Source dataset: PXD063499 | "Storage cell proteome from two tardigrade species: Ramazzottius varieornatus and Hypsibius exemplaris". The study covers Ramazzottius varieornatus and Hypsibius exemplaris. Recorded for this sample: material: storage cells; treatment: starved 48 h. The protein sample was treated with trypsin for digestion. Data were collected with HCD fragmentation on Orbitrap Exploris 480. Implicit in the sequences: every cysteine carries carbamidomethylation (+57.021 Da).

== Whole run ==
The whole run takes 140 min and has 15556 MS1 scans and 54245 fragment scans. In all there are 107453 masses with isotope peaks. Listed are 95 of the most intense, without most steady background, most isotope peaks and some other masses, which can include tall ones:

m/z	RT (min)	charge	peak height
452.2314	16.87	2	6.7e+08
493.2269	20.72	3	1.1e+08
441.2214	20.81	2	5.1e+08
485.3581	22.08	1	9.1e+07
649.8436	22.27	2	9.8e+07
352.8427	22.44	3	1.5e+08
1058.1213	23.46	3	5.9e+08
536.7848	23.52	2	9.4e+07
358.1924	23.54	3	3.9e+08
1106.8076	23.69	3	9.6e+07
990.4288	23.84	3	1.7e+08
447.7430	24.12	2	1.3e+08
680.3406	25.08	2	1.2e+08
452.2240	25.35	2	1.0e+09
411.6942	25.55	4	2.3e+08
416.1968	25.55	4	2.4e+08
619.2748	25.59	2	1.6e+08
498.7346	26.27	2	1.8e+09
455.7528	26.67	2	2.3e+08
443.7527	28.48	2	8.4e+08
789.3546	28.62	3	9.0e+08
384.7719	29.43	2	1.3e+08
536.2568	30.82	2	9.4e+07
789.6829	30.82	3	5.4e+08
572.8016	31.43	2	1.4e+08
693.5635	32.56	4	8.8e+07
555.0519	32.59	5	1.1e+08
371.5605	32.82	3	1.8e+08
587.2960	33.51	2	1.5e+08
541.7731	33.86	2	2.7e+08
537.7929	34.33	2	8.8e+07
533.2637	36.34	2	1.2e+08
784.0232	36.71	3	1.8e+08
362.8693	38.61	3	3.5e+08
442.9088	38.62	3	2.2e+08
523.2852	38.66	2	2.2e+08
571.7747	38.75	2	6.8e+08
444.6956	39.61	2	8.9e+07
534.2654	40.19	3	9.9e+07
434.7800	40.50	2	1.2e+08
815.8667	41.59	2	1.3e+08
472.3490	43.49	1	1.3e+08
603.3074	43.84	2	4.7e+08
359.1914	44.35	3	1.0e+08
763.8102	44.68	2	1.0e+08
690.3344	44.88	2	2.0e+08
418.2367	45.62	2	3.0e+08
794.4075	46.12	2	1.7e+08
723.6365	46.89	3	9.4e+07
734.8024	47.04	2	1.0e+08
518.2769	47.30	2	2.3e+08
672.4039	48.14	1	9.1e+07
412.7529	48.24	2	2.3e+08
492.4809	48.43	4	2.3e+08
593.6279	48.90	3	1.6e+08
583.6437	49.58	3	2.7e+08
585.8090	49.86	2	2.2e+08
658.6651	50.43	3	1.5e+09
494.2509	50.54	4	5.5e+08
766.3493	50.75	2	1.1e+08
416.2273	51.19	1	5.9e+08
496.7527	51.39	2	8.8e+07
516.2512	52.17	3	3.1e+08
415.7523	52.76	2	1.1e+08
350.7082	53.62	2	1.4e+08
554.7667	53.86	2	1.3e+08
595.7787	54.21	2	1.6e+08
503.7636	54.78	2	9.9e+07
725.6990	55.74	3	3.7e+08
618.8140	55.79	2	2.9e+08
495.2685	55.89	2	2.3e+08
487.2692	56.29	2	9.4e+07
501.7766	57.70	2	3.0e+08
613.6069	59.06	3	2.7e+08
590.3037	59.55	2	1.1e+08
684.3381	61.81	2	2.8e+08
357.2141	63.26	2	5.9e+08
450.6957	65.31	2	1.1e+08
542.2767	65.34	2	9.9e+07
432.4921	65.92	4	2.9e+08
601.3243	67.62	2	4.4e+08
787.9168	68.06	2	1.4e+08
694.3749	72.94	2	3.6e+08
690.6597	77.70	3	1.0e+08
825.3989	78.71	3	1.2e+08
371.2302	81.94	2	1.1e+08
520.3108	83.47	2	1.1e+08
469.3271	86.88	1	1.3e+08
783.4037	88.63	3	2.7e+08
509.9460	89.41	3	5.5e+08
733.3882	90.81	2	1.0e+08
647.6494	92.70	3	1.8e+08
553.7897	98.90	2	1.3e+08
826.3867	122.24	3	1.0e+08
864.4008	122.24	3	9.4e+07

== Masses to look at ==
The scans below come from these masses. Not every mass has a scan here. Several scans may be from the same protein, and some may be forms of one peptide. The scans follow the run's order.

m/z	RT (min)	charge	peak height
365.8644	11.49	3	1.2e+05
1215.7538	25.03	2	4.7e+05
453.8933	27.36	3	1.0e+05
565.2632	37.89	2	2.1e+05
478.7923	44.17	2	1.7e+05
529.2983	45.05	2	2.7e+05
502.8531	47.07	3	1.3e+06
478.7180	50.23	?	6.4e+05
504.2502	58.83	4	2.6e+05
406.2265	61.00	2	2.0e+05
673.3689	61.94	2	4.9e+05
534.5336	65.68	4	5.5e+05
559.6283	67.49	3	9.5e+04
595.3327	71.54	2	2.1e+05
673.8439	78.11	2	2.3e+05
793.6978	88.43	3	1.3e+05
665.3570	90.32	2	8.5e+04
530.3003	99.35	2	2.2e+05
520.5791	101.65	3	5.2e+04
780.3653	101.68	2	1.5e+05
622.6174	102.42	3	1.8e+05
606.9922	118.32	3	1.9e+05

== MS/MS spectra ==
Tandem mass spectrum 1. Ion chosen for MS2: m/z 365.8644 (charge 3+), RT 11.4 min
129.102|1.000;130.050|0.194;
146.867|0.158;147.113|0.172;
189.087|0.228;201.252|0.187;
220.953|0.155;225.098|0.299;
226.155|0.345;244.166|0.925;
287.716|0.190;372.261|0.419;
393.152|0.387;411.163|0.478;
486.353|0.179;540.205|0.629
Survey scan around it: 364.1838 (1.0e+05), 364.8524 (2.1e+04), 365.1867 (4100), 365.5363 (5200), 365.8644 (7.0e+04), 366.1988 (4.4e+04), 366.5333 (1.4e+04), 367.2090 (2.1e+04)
Call: HSEGEALKPK
Probability correct: 95%
Annotated peaks: y1-H2O = 129.10, y1 = 147.11, b2 = 225.10, y2-H2O = 226.16, y2 = 244.17, y3 = 372.26, b4-H2O = 393.15, b4 = 411.16, b5 = 540.21

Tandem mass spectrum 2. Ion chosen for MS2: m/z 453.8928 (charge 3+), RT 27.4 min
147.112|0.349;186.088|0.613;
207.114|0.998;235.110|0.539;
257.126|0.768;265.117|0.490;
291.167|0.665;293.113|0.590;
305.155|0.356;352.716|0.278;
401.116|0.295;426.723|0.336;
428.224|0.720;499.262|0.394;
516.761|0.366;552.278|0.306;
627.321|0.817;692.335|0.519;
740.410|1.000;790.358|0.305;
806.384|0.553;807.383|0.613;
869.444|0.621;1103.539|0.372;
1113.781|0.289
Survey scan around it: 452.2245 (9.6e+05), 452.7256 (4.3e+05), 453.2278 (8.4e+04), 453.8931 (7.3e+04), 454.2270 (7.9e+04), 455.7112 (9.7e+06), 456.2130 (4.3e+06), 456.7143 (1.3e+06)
Call: AGQAYELQAHSGK
Probability correct: 99%
Annotated peaks: y1 = 147.11, internal-GQ = 186.09, b3 = 257.13, internal-YE-CO = 265.12, y3 = 291.17, internal-YE = 293.11, y6-H2O^2 = 305.16, y4 = 428.22, y5 = 499.26, y9^2 = 516.76, y10^2 = 552.28, y6 = 627.32, y7 = 740.41, y8 = 869.44, y10 = 1103.54

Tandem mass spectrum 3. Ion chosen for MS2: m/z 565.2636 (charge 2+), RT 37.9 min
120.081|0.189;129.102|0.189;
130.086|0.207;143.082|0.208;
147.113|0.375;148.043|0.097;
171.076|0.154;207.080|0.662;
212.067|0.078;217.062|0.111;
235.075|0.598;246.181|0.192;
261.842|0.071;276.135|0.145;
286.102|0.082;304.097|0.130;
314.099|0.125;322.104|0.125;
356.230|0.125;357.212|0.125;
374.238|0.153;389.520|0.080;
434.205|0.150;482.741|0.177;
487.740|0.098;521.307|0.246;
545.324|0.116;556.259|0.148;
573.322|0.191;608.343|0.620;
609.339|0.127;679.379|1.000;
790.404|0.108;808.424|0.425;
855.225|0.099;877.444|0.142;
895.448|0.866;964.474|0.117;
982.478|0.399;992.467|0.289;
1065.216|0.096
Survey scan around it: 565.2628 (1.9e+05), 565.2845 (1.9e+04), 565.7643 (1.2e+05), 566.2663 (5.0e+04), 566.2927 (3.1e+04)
Call: M[Oxidation]SSEASFQVK
Probability correct: 99%
Annotated peaks: imm(F) = 120.08, y1-H2O = 129.10, y1-NH3 = 130.09, y1 = 147.11, b2-CH4SO = 171.08, a2 = 207.08, b2-H2O = 217.06, b2 = 235.08, y2 = 246.18, internal-FQ = 276.14, b3-H2O = 304.10, b3 = 322.10, y3-H2O = 356.23, y3-NH3 = 357.21, y3 = 374.24, internal-ASFQ = 434.21, y9-H2O^2 = 482.74, y4 = 521.31, precursor-H2O^2 = 556.26, y5 = 608.34, y6 = 679.38, y7-H2O = 790.40, y7 = 808.42, y8-H2O = 877.44, y8 = 895.45, y9-H2O = 964.47, y9 = 982.48

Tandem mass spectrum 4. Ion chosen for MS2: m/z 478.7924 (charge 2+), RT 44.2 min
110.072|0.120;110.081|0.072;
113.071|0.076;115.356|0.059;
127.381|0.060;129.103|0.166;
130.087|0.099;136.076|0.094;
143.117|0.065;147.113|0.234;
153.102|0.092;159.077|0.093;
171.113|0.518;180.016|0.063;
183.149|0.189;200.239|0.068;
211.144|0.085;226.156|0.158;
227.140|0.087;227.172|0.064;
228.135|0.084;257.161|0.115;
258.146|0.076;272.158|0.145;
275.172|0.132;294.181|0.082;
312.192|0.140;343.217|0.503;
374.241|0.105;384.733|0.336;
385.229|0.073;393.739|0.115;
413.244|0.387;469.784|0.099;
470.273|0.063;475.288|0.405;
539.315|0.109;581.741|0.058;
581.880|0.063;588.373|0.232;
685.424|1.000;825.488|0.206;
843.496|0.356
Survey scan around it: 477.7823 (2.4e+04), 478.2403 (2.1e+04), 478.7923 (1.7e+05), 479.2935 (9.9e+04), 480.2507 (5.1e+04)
Call: IGTPITVQK
Probability correct: 99%
Annotated peaks: y1-H2O = 129.10, y1-NH3 = 130.09, a2 = 143.12, y1 = 147.11, b2-H2O = 153.10, internal-GT = 159.08, b2 = 171.11, internal-PI-CO = 183.15, internal-PI = 211.14, internal-VQ = 228.14, y2-H2O = 257.16, y2-NH3 = 258.15, b3 = 272.16, y2 = 275.17, internal-TPI-H2O = 294.18, internal-TPI = 312.19, y6^2 = 343.22, y3 = 374.24, y7-H2O^2 = 384.73, y7-NH3^2 = 385.23, y7^2 = 393.74, y8-H2O^2 = 413.24, precursor-H2O^2 = 469.78, y4 = 475.29, y5 = 588.37, y6 = 685.42, y8-H2O = 825.49, y8 = 843.50

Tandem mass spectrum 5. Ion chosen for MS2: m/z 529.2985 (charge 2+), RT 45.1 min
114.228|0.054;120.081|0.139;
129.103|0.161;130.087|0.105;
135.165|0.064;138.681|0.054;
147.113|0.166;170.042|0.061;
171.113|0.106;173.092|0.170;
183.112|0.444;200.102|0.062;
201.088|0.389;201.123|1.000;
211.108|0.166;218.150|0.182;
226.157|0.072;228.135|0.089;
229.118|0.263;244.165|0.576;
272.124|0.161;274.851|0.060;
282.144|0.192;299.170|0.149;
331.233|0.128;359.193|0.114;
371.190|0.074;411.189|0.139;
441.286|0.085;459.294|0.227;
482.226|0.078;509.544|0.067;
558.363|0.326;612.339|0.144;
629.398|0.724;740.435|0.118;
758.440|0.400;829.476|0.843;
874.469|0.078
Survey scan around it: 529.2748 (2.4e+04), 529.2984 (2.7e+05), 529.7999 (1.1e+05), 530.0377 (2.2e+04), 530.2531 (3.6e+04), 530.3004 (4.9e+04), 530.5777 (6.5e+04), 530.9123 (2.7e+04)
Call: EVAEAVQIAK
Probability correct: 99%
Annotated peaks: y1-H2O = 129.10, y1-NH3 = 130.09, y1 = 147.11, internal-VA = 171.11, internal-AE-CO = 173.09, internal-AE = 201.09, a2 = 201.12, b2-H2O = 211.11, y2 = 218.15, internal-VQ = 228.14, b2 = 229.12, internal-AEA = 272.12, b3-H2O = 282.14, internal-AVQ = 299.17, y3 = 331.23, internal-VAEA = 371.19, b4-H2O = 411.19, y4 = 459.29, b5-H2O = 482.23, y5 = 558.36, y6 = 629.40, y7-H2O = 740.44, y7 = 758.44, y8 = 829.48

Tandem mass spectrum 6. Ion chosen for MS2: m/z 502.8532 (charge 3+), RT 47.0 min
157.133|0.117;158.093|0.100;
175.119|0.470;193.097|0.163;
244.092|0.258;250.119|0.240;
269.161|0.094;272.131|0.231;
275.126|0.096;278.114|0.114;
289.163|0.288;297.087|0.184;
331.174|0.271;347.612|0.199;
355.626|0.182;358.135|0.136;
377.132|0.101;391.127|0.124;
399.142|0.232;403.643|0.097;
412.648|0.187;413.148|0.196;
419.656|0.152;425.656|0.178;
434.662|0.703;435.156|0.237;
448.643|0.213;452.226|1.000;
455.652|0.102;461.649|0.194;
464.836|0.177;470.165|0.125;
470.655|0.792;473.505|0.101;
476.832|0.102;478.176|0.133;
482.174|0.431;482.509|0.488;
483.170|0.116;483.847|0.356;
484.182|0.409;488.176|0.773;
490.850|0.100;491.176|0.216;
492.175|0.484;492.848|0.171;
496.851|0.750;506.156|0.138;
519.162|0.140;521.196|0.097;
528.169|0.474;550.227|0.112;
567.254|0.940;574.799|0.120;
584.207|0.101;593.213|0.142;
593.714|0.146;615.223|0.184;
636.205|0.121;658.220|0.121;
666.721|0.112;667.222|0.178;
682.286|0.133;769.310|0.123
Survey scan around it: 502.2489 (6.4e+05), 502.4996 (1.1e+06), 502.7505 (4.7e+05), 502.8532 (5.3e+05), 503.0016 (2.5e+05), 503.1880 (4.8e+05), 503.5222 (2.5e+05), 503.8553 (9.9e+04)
Call: none found

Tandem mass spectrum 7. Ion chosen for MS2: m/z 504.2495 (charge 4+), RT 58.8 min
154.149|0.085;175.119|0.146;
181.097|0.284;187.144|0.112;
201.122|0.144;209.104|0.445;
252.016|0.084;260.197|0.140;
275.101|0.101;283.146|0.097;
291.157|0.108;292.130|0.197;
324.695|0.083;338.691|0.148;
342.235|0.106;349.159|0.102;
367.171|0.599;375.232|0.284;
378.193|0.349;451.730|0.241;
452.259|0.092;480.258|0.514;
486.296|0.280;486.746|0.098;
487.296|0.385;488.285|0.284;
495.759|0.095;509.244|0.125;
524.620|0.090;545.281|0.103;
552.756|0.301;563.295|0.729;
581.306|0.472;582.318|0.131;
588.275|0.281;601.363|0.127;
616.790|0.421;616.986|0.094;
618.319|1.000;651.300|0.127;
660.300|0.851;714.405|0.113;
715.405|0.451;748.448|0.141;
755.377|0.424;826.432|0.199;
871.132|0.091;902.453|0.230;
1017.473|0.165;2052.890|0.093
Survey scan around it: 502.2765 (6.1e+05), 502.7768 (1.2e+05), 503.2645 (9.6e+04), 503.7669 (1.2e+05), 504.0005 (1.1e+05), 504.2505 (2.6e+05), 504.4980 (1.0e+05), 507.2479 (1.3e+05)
Call: HASAITLSGASDFHGADISR as its M+1 isotope
Probability correct: 99%
Annotated peaks: y1 = 175.12, internal-LS = 201.12, b2 = 209.10, b6^2 = 291.16, b7-H2O^2 = 338.69, b4-H2O = 349.16, b4 = 367.17, y3 = 375.23, y7^2 = 378.19, y8^2 = 451.73, a5 = 452.26, b5 = 480.26, y9^2 = 509.24, y10^2 = 552.76, b6-H2O = 563.30, b6 = 581.31, y11^2 = 588.28, y12^2 = 616.79, y6 = 618.32, y13-H2O^2 = 651.30, y13^2 = 660.30, y7 = 755.38, y8 = 902.45, y9 = 1017.47

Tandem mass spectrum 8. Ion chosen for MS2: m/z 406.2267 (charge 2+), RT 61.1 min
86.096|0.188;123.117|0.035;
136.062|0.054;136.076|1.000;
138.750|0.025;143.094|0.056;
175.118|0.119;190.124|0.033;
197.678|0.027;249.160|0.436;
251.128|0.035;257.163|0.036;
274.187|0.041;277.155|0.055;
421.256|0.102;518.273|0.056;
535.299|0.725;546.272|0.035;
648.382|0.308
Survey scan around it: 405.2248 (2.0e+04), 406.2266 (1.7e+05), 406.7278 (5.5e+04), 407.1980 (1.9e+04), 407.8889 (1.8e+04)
Call: YLGGVFR
Probability correct: 70%
Annotated peaks: imm(L/I) = 86.10, imm(Y) = 136.08, y1 = 175.12, a2 = 249.16, b2 = 277.16, y3 = 421.26, y5-NH3 = 518.27, y5 = 535.30, y6 = 648.38

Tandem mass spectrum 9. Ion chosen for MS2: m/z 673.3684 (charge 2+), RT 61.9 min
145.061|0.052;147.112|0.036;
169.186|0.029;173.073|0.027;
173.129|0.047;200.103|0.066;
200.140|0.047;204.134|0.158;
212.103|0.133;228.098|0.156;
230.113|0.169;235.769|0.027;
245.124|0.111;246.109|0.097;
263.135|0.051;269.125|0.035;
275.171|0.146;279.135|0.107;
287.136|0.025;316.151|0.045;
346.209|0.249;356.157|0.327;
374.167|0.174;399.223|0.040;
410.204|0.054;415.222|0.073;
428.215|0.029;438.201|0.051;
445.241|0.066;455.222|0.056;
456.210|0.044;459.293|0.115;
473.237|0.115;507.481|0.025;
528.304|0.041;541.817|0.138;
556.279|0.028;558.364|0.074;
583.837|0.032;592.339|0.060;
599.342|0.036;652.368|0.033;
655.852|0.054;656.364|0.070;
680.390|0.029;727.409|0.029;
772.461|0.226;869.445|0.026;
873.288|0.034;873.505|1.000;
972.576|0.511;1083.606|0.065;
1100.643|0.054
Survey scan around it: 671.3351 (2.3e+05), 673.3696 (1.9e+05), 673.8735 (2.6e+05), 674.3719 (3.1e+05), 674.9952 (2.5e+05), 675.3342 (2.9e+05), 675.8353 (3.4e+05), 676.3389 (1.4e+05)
Call: SGTQVTVDVIAAGK
Probability correct: 99%
Annotated peaks: b2 = 145.06, y1 = 147.11, internal-AAG = 200.10, y2 = 204.13, internal-TQ-H2O = 212.10, b3-H2O = 228.10, internal-TQ = 230.11, b3 = 246.11, internal-GTQ-H2O = 269.13, y3 = 275.17, internal-GTQ = 287.14, internal-TVD = 316.15, y4 = 346.21, b4-H2O = 356.16, b4 = 374.17, internal-DVIA = 399.22, internal-VTVD = 415.22, a5 = 445.24, b5-H2O = 455.22, b5-NH3 = 456.21, y5 = 459.29, b5 = 473.24, y11-H2O^2 = 541.82, b6-H2O = 556.28, y6 = 558.36, y12-H2O^2 = 592.34, y7-NH3 = 656.36, y8 = 772.46, b9-H2O = 869.45, y9 = 873.51, y10 = 972.58, y11-NH3 = 1083.61, y11 = 1100.64

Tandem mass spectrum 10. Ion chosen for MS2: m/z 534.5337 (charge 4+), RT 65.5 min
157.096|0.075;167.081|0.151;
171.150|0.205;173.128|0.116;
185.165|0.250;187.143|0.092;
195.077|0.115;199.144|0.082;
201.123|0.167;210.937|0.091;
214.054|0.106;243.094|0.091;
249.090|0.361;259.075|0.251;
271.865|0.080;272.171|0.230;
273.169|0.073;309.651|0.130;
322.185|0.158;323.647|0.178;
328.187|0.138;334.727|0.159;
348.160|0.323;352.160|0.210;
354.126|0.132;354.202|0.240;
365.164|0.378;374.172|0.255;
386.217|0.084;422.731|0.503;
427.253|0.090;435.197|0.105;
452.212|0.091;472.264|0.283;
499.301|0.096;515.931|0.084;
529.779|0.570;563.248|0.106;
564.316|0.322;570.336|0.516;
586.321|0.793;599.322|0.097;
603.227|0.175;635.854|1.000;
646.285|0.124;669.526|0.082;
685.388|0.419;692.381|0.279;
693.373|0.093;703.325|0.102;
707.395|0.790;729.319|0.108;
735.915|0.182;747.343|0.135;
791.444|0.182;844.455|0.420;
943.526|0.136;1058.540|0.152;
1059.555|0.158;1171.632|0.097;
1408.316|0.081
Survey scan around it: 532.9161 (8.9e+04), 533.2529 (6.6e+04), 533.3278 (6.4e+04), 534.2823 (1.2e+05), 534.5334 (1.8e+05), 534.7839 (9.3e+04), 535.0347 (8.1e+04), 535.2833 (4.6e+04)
Call: TM[Oxidation]VSQTTVVIDVHHALNPR as its M+1 isotope
Probability correct: 99%
Annotated peaks: internal-VV-CO = 171.15, internal-TV-CO = 173.13, internal-VV = 199.14, internal-TV = 201.12, b2 = 249.09, y2 = 272.17, internal-HAL = 322.19, internal-VID = 328.19, b3 = 348.16, internal-DVH = 352.16, y6^2 = 354.20, y3 = 386.22, y7^2 = 422.73, internal-VVID = 427.25, b4 = 435.20, y8^2 = 472.26, y4 = 499.30, y9^2 = 529.78, b5 = 563.25, y5 = 570.34, y10^2 = 586.32, y11^2 = 635.85, b6-H2O = 646.29, y12^2 = 685.39, y6 = 707.40, y13^2 = 735.92, b7-H2O = 747.34, y7 = 844.46, y8 = 943.53, y9 = 1058.54, y10 = 1171.63

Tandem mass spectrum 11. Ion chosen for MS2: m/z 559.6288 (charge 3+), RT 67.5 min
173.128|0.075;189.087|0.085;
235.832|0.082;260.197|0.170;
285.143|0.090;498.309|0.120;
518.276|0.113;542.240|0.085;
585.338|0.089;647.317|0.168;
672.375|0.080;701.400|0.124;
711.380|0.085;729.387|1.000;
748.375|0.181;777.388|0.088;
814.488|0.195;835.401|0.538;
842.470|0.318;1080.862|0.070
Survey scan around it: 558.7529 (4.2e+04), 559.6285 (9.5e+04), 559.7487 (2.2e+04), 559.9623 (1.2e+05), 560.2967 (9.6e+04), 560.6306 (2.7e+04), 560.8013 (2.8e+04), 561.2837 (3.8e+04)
Call: DRLLSSGLSTEEELK
Probability correct: 99%
Annotated peaks: internal-ST = 189.09, y2 = 260.20, b4 = 498.31, y4 = 518.28, b5 = 585.34, y5 = 647.32, b6 = 672.38, b7-H2O = 711.38, b7 = 729.39, y6 = 748.38, y7 = 835.40, b8 = 842.47

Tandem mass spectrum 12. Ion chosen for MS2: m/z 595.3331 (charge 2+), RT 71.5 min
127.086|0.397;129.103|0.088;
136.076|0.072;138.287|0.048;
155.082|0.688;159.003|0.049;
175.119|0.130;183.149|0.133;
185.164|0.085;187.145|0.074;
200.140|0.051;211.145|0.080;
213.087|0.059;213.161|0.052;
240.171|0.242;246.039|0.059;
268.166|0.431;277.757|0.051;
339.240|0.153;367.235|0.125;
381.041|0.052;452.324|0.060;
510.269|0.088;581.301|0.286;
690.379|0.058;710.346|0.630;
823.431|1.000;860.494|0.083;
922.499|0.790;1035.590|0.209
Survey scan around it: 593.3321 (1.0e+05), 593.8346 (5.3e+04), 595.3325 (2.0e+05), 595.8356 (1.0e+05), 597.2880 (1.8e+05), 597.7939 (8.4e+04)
Call: GPIVLEAATYR
Probability correct: 99%
Annotated peaks: a2 = 127.09, imm(Y) = 136.08, b2 = 155.08, y1 = 175.12, internal-PI-CO = 183.15, internal-IV-CO = 185.16, internal-PI = 211.15, internal-IV = 213.16, a3 = 240.17, b3 = 268.17, a4 = 339.24, b4 = 367.24, y4 = 510.27, y5 = 581.30, y6 = 710.35, y7 = 823.43, y8 = 922.50, y9 = 1035.59

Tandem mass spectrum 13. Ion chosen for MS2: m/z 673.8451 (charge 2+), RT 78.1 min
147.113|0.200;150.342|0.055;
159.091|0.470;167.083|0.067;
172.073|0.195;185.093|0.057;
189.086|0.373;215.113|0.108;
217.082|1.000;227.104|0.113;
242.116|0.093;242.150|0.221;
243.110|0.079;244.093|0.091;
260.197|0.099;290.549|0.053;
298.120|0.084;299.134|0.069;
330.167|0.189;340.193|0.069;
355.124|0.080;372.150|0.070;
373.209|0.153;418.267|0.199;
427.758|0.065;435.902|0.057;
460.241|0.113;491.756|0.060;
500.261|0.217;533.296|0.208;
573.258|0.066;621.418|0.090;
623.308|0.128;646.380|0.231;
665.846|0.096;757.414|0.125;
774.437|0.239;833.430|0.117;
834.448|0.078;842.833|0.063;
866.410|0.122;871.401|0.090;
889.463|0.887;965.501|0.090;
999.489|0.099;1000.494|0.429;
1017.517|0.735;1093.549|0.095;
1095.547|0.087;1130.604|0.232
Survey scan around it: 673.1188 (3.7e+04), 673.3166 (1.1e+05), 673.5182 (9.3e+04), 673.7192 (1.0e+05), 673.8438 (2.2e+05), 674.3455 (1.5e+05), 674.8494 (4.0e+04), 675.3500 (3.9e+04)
Call: SEIQDQLDSALK
Probability correct: 99%
Annotated peaks: y1 = 147.11, a2 = 189.09, b2 = 217.08, internal-IQ = 242.15, internal-QD = 244.09, y2 = 260.20, b3 = 330.17, internal-QDQ = 372.15, y4 = 418.27, y9-H2O^2 = 500.26, y5 = 533.30, b5 = 573.26, y6 = 646.38, y7-NH3 = 757.41, y7 = 774.44, y8 = 889.46, y9-NH3 = 1000.49, y9 = 1017.52, y10 = 1130.60

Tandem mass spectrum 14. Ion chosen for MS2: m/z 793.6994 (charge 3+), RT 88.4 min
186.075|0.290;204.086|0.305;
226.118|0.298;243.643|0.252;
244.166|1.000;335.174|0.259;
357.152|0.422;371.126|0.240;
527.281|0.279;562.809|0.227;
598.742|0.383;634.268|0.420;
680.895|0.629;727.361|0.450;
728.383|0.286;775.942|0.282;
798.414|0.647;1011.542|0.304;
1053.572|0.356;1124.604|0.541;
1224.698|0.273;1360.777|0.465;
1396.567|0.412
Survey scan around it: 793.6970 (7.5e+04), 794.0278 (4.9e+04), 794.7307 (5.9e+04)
Call: KADLDDFDM[Oxidation]EAELAAAEAPDPK as its M+1 isotope
Probability correct: 90%
Annotated peaks: y2 = 244.17, y5 = 527.28, b10^2 = 598.74, b11^2 = 634.27, y7 = 727.36, y8 = 798.41, b12 = 1396.57

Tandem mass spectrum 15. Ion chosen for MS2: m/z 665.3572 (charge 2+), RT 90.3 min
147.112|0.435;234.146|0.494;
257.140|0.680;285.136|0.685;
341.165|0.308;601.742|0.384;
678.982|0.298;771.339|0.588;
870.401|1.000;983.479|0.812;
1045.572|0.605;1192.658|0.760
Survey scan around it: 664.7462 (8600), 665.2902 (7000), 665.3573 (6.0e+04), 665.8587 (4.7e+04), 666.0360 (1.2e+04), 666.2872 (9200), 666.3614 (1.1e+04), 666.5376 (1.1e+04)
Call: HFEIEDVLLSK
Probability correct: 99%
Annotated peaks: y1 = 147.11, y2 = 234.15, a2 = 257.14, b2 = 285.14, b6 = 771.34, b7 = 870.40, b8 = 983.48, y9 = 1045.57, y10 = 1192.66

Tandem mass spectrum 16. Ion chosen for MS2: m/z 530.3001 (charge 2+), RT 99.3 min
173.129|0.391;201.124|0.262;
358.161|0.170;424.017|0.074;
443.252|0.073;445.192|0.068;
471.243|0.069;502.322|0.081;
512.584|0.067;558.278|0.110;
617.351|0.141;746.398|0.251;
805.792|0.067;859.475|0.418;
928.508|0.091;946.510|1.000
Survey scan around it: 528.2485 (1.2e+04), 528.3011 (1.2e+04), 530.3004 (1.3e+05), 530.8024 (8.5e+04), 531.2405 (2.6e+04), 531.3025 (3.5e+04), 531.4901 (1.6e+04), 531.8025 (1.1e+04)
Call: ISLEDLIEK
Probability correct: 99%
Annotated peaks: a2 = 173.13, b2 = 201.12, internal-LED = 358.16, b4 = 443.25, internal-SLED = 445.19, internal-LEDL = 471.24, y4 = 502.32, b5 = 558.28, y5 = 617.35, y6 = 746.40, y7 = 859.48, y8-H2O = 928.51, y8 = 946.51

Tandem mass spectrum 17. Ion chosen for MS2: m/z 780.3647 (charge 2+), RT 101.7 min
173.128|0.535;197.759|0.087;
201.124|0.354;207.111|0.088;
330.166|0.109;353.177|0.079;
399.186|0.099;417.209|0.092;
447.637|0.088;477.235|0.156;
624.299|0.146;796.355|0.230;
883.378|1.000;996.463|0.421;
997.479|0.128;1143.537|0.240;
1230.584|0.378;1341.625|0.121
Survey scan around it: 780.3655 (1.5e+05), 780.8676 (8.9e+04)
Call: SLESFISGDFSGDAK
Probability correct: 99%
Annotated peaks: a2 = 173.13, b2 = 201.12, b3 = 330.17, b4-H2O = 399.19, y5 = 477.24, y6 = 624.30, y8 = 796.36, y9 = 883.38, y10 = 996.46, y11 = 1143.54, y12 = 1230.58

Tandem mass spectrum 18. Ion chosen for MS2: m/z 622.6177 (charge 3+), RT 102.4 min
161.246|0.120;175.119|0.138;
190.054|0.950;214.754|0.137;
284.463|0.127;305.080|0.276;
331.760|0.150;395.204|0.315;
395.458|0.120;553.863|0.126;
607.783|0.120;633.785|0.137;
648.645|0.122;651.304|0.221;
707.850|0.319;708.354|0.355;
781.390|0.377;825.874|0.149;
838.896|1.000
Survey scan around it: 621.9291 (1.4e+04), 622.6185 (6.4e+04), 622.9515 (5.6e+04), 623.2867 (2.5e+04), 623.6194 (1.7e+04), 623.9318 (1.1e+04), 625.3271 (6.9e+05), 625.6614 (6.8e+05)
Call: [Acetyl]-M[Oxidation]DFLSREEYEIGYR
Probability correct: 99%
Annotated peaks: y1 = 175.12, b1 = 190.05, b2 = 305.08, y3 = 395.20, y9^2 = 607.78, y10^2 = 651.30, y11^2 = 707.85, y11^2 M+1 = 708.35, y12^2 = 781.39, y13^2 = 838.90

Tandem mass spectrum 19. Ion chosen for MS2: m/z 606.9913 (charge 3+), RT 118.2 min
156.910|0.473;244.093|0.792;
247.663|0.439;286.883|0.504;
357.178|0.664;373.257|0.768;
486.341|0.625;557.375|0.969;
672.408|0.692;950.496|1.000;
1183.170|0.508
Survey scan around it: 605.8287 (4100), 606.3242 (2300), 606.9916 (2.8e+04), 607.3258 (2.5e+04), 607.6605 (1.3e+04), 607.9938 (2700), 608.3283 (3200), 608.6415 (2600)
Call: DQLISQIADYDALVVR
Probability correct: 90%
Annotated peaks: b2 = 244.09, b3 = 357.18, y3 = 373.26, y4 = 486.34, y5 = 557.38, y6 = 672.41, y8 = 950.50

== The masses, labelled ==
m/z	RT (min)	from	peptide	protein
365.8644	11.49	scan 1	HSEGEALKPK	C3H1-type domain-containing protein (A0A1D1UCA6)
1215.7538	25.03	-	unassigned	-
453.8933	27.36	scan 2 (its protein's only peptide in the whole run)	AGQAYELQAHSGK	FYVE-type domain-containing protein (A0A1D1UKV3) (rests on one peptide)
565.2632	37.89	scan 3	M[Oxidation]SSEASFQVK	Pyruvate dehydrogenase E1 component subunit alpha (A0A1D1V094)
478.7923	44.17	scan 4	IGTPITVQK	Eukaryotic translation initiation factor 5B (A0A1D1V5I5)
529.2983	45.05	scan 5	EVAEAVQIAK	Pyruvate dehydrogenase E1 component subunit alpha (A0A1D1V094)
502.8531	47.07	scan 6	unassigned	-
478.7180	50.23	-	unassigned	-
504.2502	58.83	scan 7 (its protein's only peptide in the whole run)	HASAITLSGASDFHGADISR as its M+1 isotope	Uncharacterized protein (A0A1D1VHI0) (rests on one peptide)
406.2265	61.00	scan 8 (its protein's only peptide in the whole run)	YLGGVFR (uncertain)	Uncharacterized protein (A0A1W0WYF7), if the peptide is right (rests on one peptide)
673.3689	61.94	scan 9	SGTQVTVDVIAAGK	D-3-phosphoglycerate dehydrogenase (A0A1D1VH02)
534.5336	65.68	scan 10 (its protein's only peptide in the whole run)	TM[Oxidation]VSQTTVVIDVHHALNPR as its M+1 isotope	Uncharacterized protein (A0A1D1VHI0) (rests on one peptide)
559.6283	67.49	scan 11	DRLLSSGLSTEEELK	Pyruvate dehydrogenase E1 component subunit alpha (A0A1D1V094)
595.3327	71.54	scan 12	GPIVLEAATYR	Pyruvate dehydrogenase E1 component subunit alpha (A0A1D1V094)
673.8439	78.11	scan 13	SEIQDQLDSALK	Eukaryotic translation initiation factor 5B (A0A1D1V5I5)
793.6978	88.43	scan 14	KADLDDFDM[Oxidation]EAELAAAEAPDPK as its M+1 isotope	Eukaryotic translation initiation factor 5B (A0A1D1V5I5)
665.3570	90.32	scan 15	HFEIEDVLLSK	Eukaryotic translation initiation factor 5B (A0A1D1V5I5)
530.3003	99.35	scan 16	ISLEDLIEK	C3H1-type domain-containing protein (A0A1D1UCA6)
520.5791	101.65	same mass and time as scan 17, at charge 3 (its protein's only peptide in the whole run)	SLESFISGDFSGDAK	Annexin (A0A1W0WTK3) (rests on one peptide)
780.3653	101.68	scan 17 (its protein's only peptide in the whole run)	SLESFISGDFSGDAK	Annexin (A0A1W0WTK3) (rests on one peptide)
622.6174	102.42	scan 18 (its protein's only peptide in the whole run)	[Acetyl]-M[Oxidation]DFLSREEYEIGYR	Uncharacterized protein (A0A1D1VHI0) (rests on one peptide)
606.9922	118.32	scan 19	DQLISQIADYDALVVR	D-3-phosphoglycerate dehydrogenase (A0A1D1VH02)

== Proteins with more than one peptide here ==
- Scans 1 and 16: 2 peptides of C3H1-type domain-containing protein (RvY_00290-1, A0A1D1UCA6). These scans cover residues 162-171 and 227-235 of its 407 residues.
- Scans 3, 5, 11 and 12: 4 peptides of Pyruvate dehydrogenase E1 component subunit alpha (RvY_06912-1, A0A1D1V094). These scans cover residues 52-61, 300-310, 344-358 and 367-376 of its 417 residues.
- Scans 4, 13, 14 and 15: 4 peptides of Eukaryotic translation initiation factor 5B (RvY_08352-1, A0A1D1V5I5). These scans cover residues 33-54, 929-940, 1090-1098 and 1145-1155 of its 1190 residues.
- Scans 7, 10 and 18: 3 peptides of Uncharacterized protein (RvY_11878-1, A0A1D1VHI0). These scans cover residues 1-14 and 93-131 of its 233 residues.
- Scans 9 and 19: 2 peptides of D-3-phosphoglycerate dehydrogenase (RvY_10361-1, A0A1D1VH02). These scans cover residues 38-67 of its 320 residues.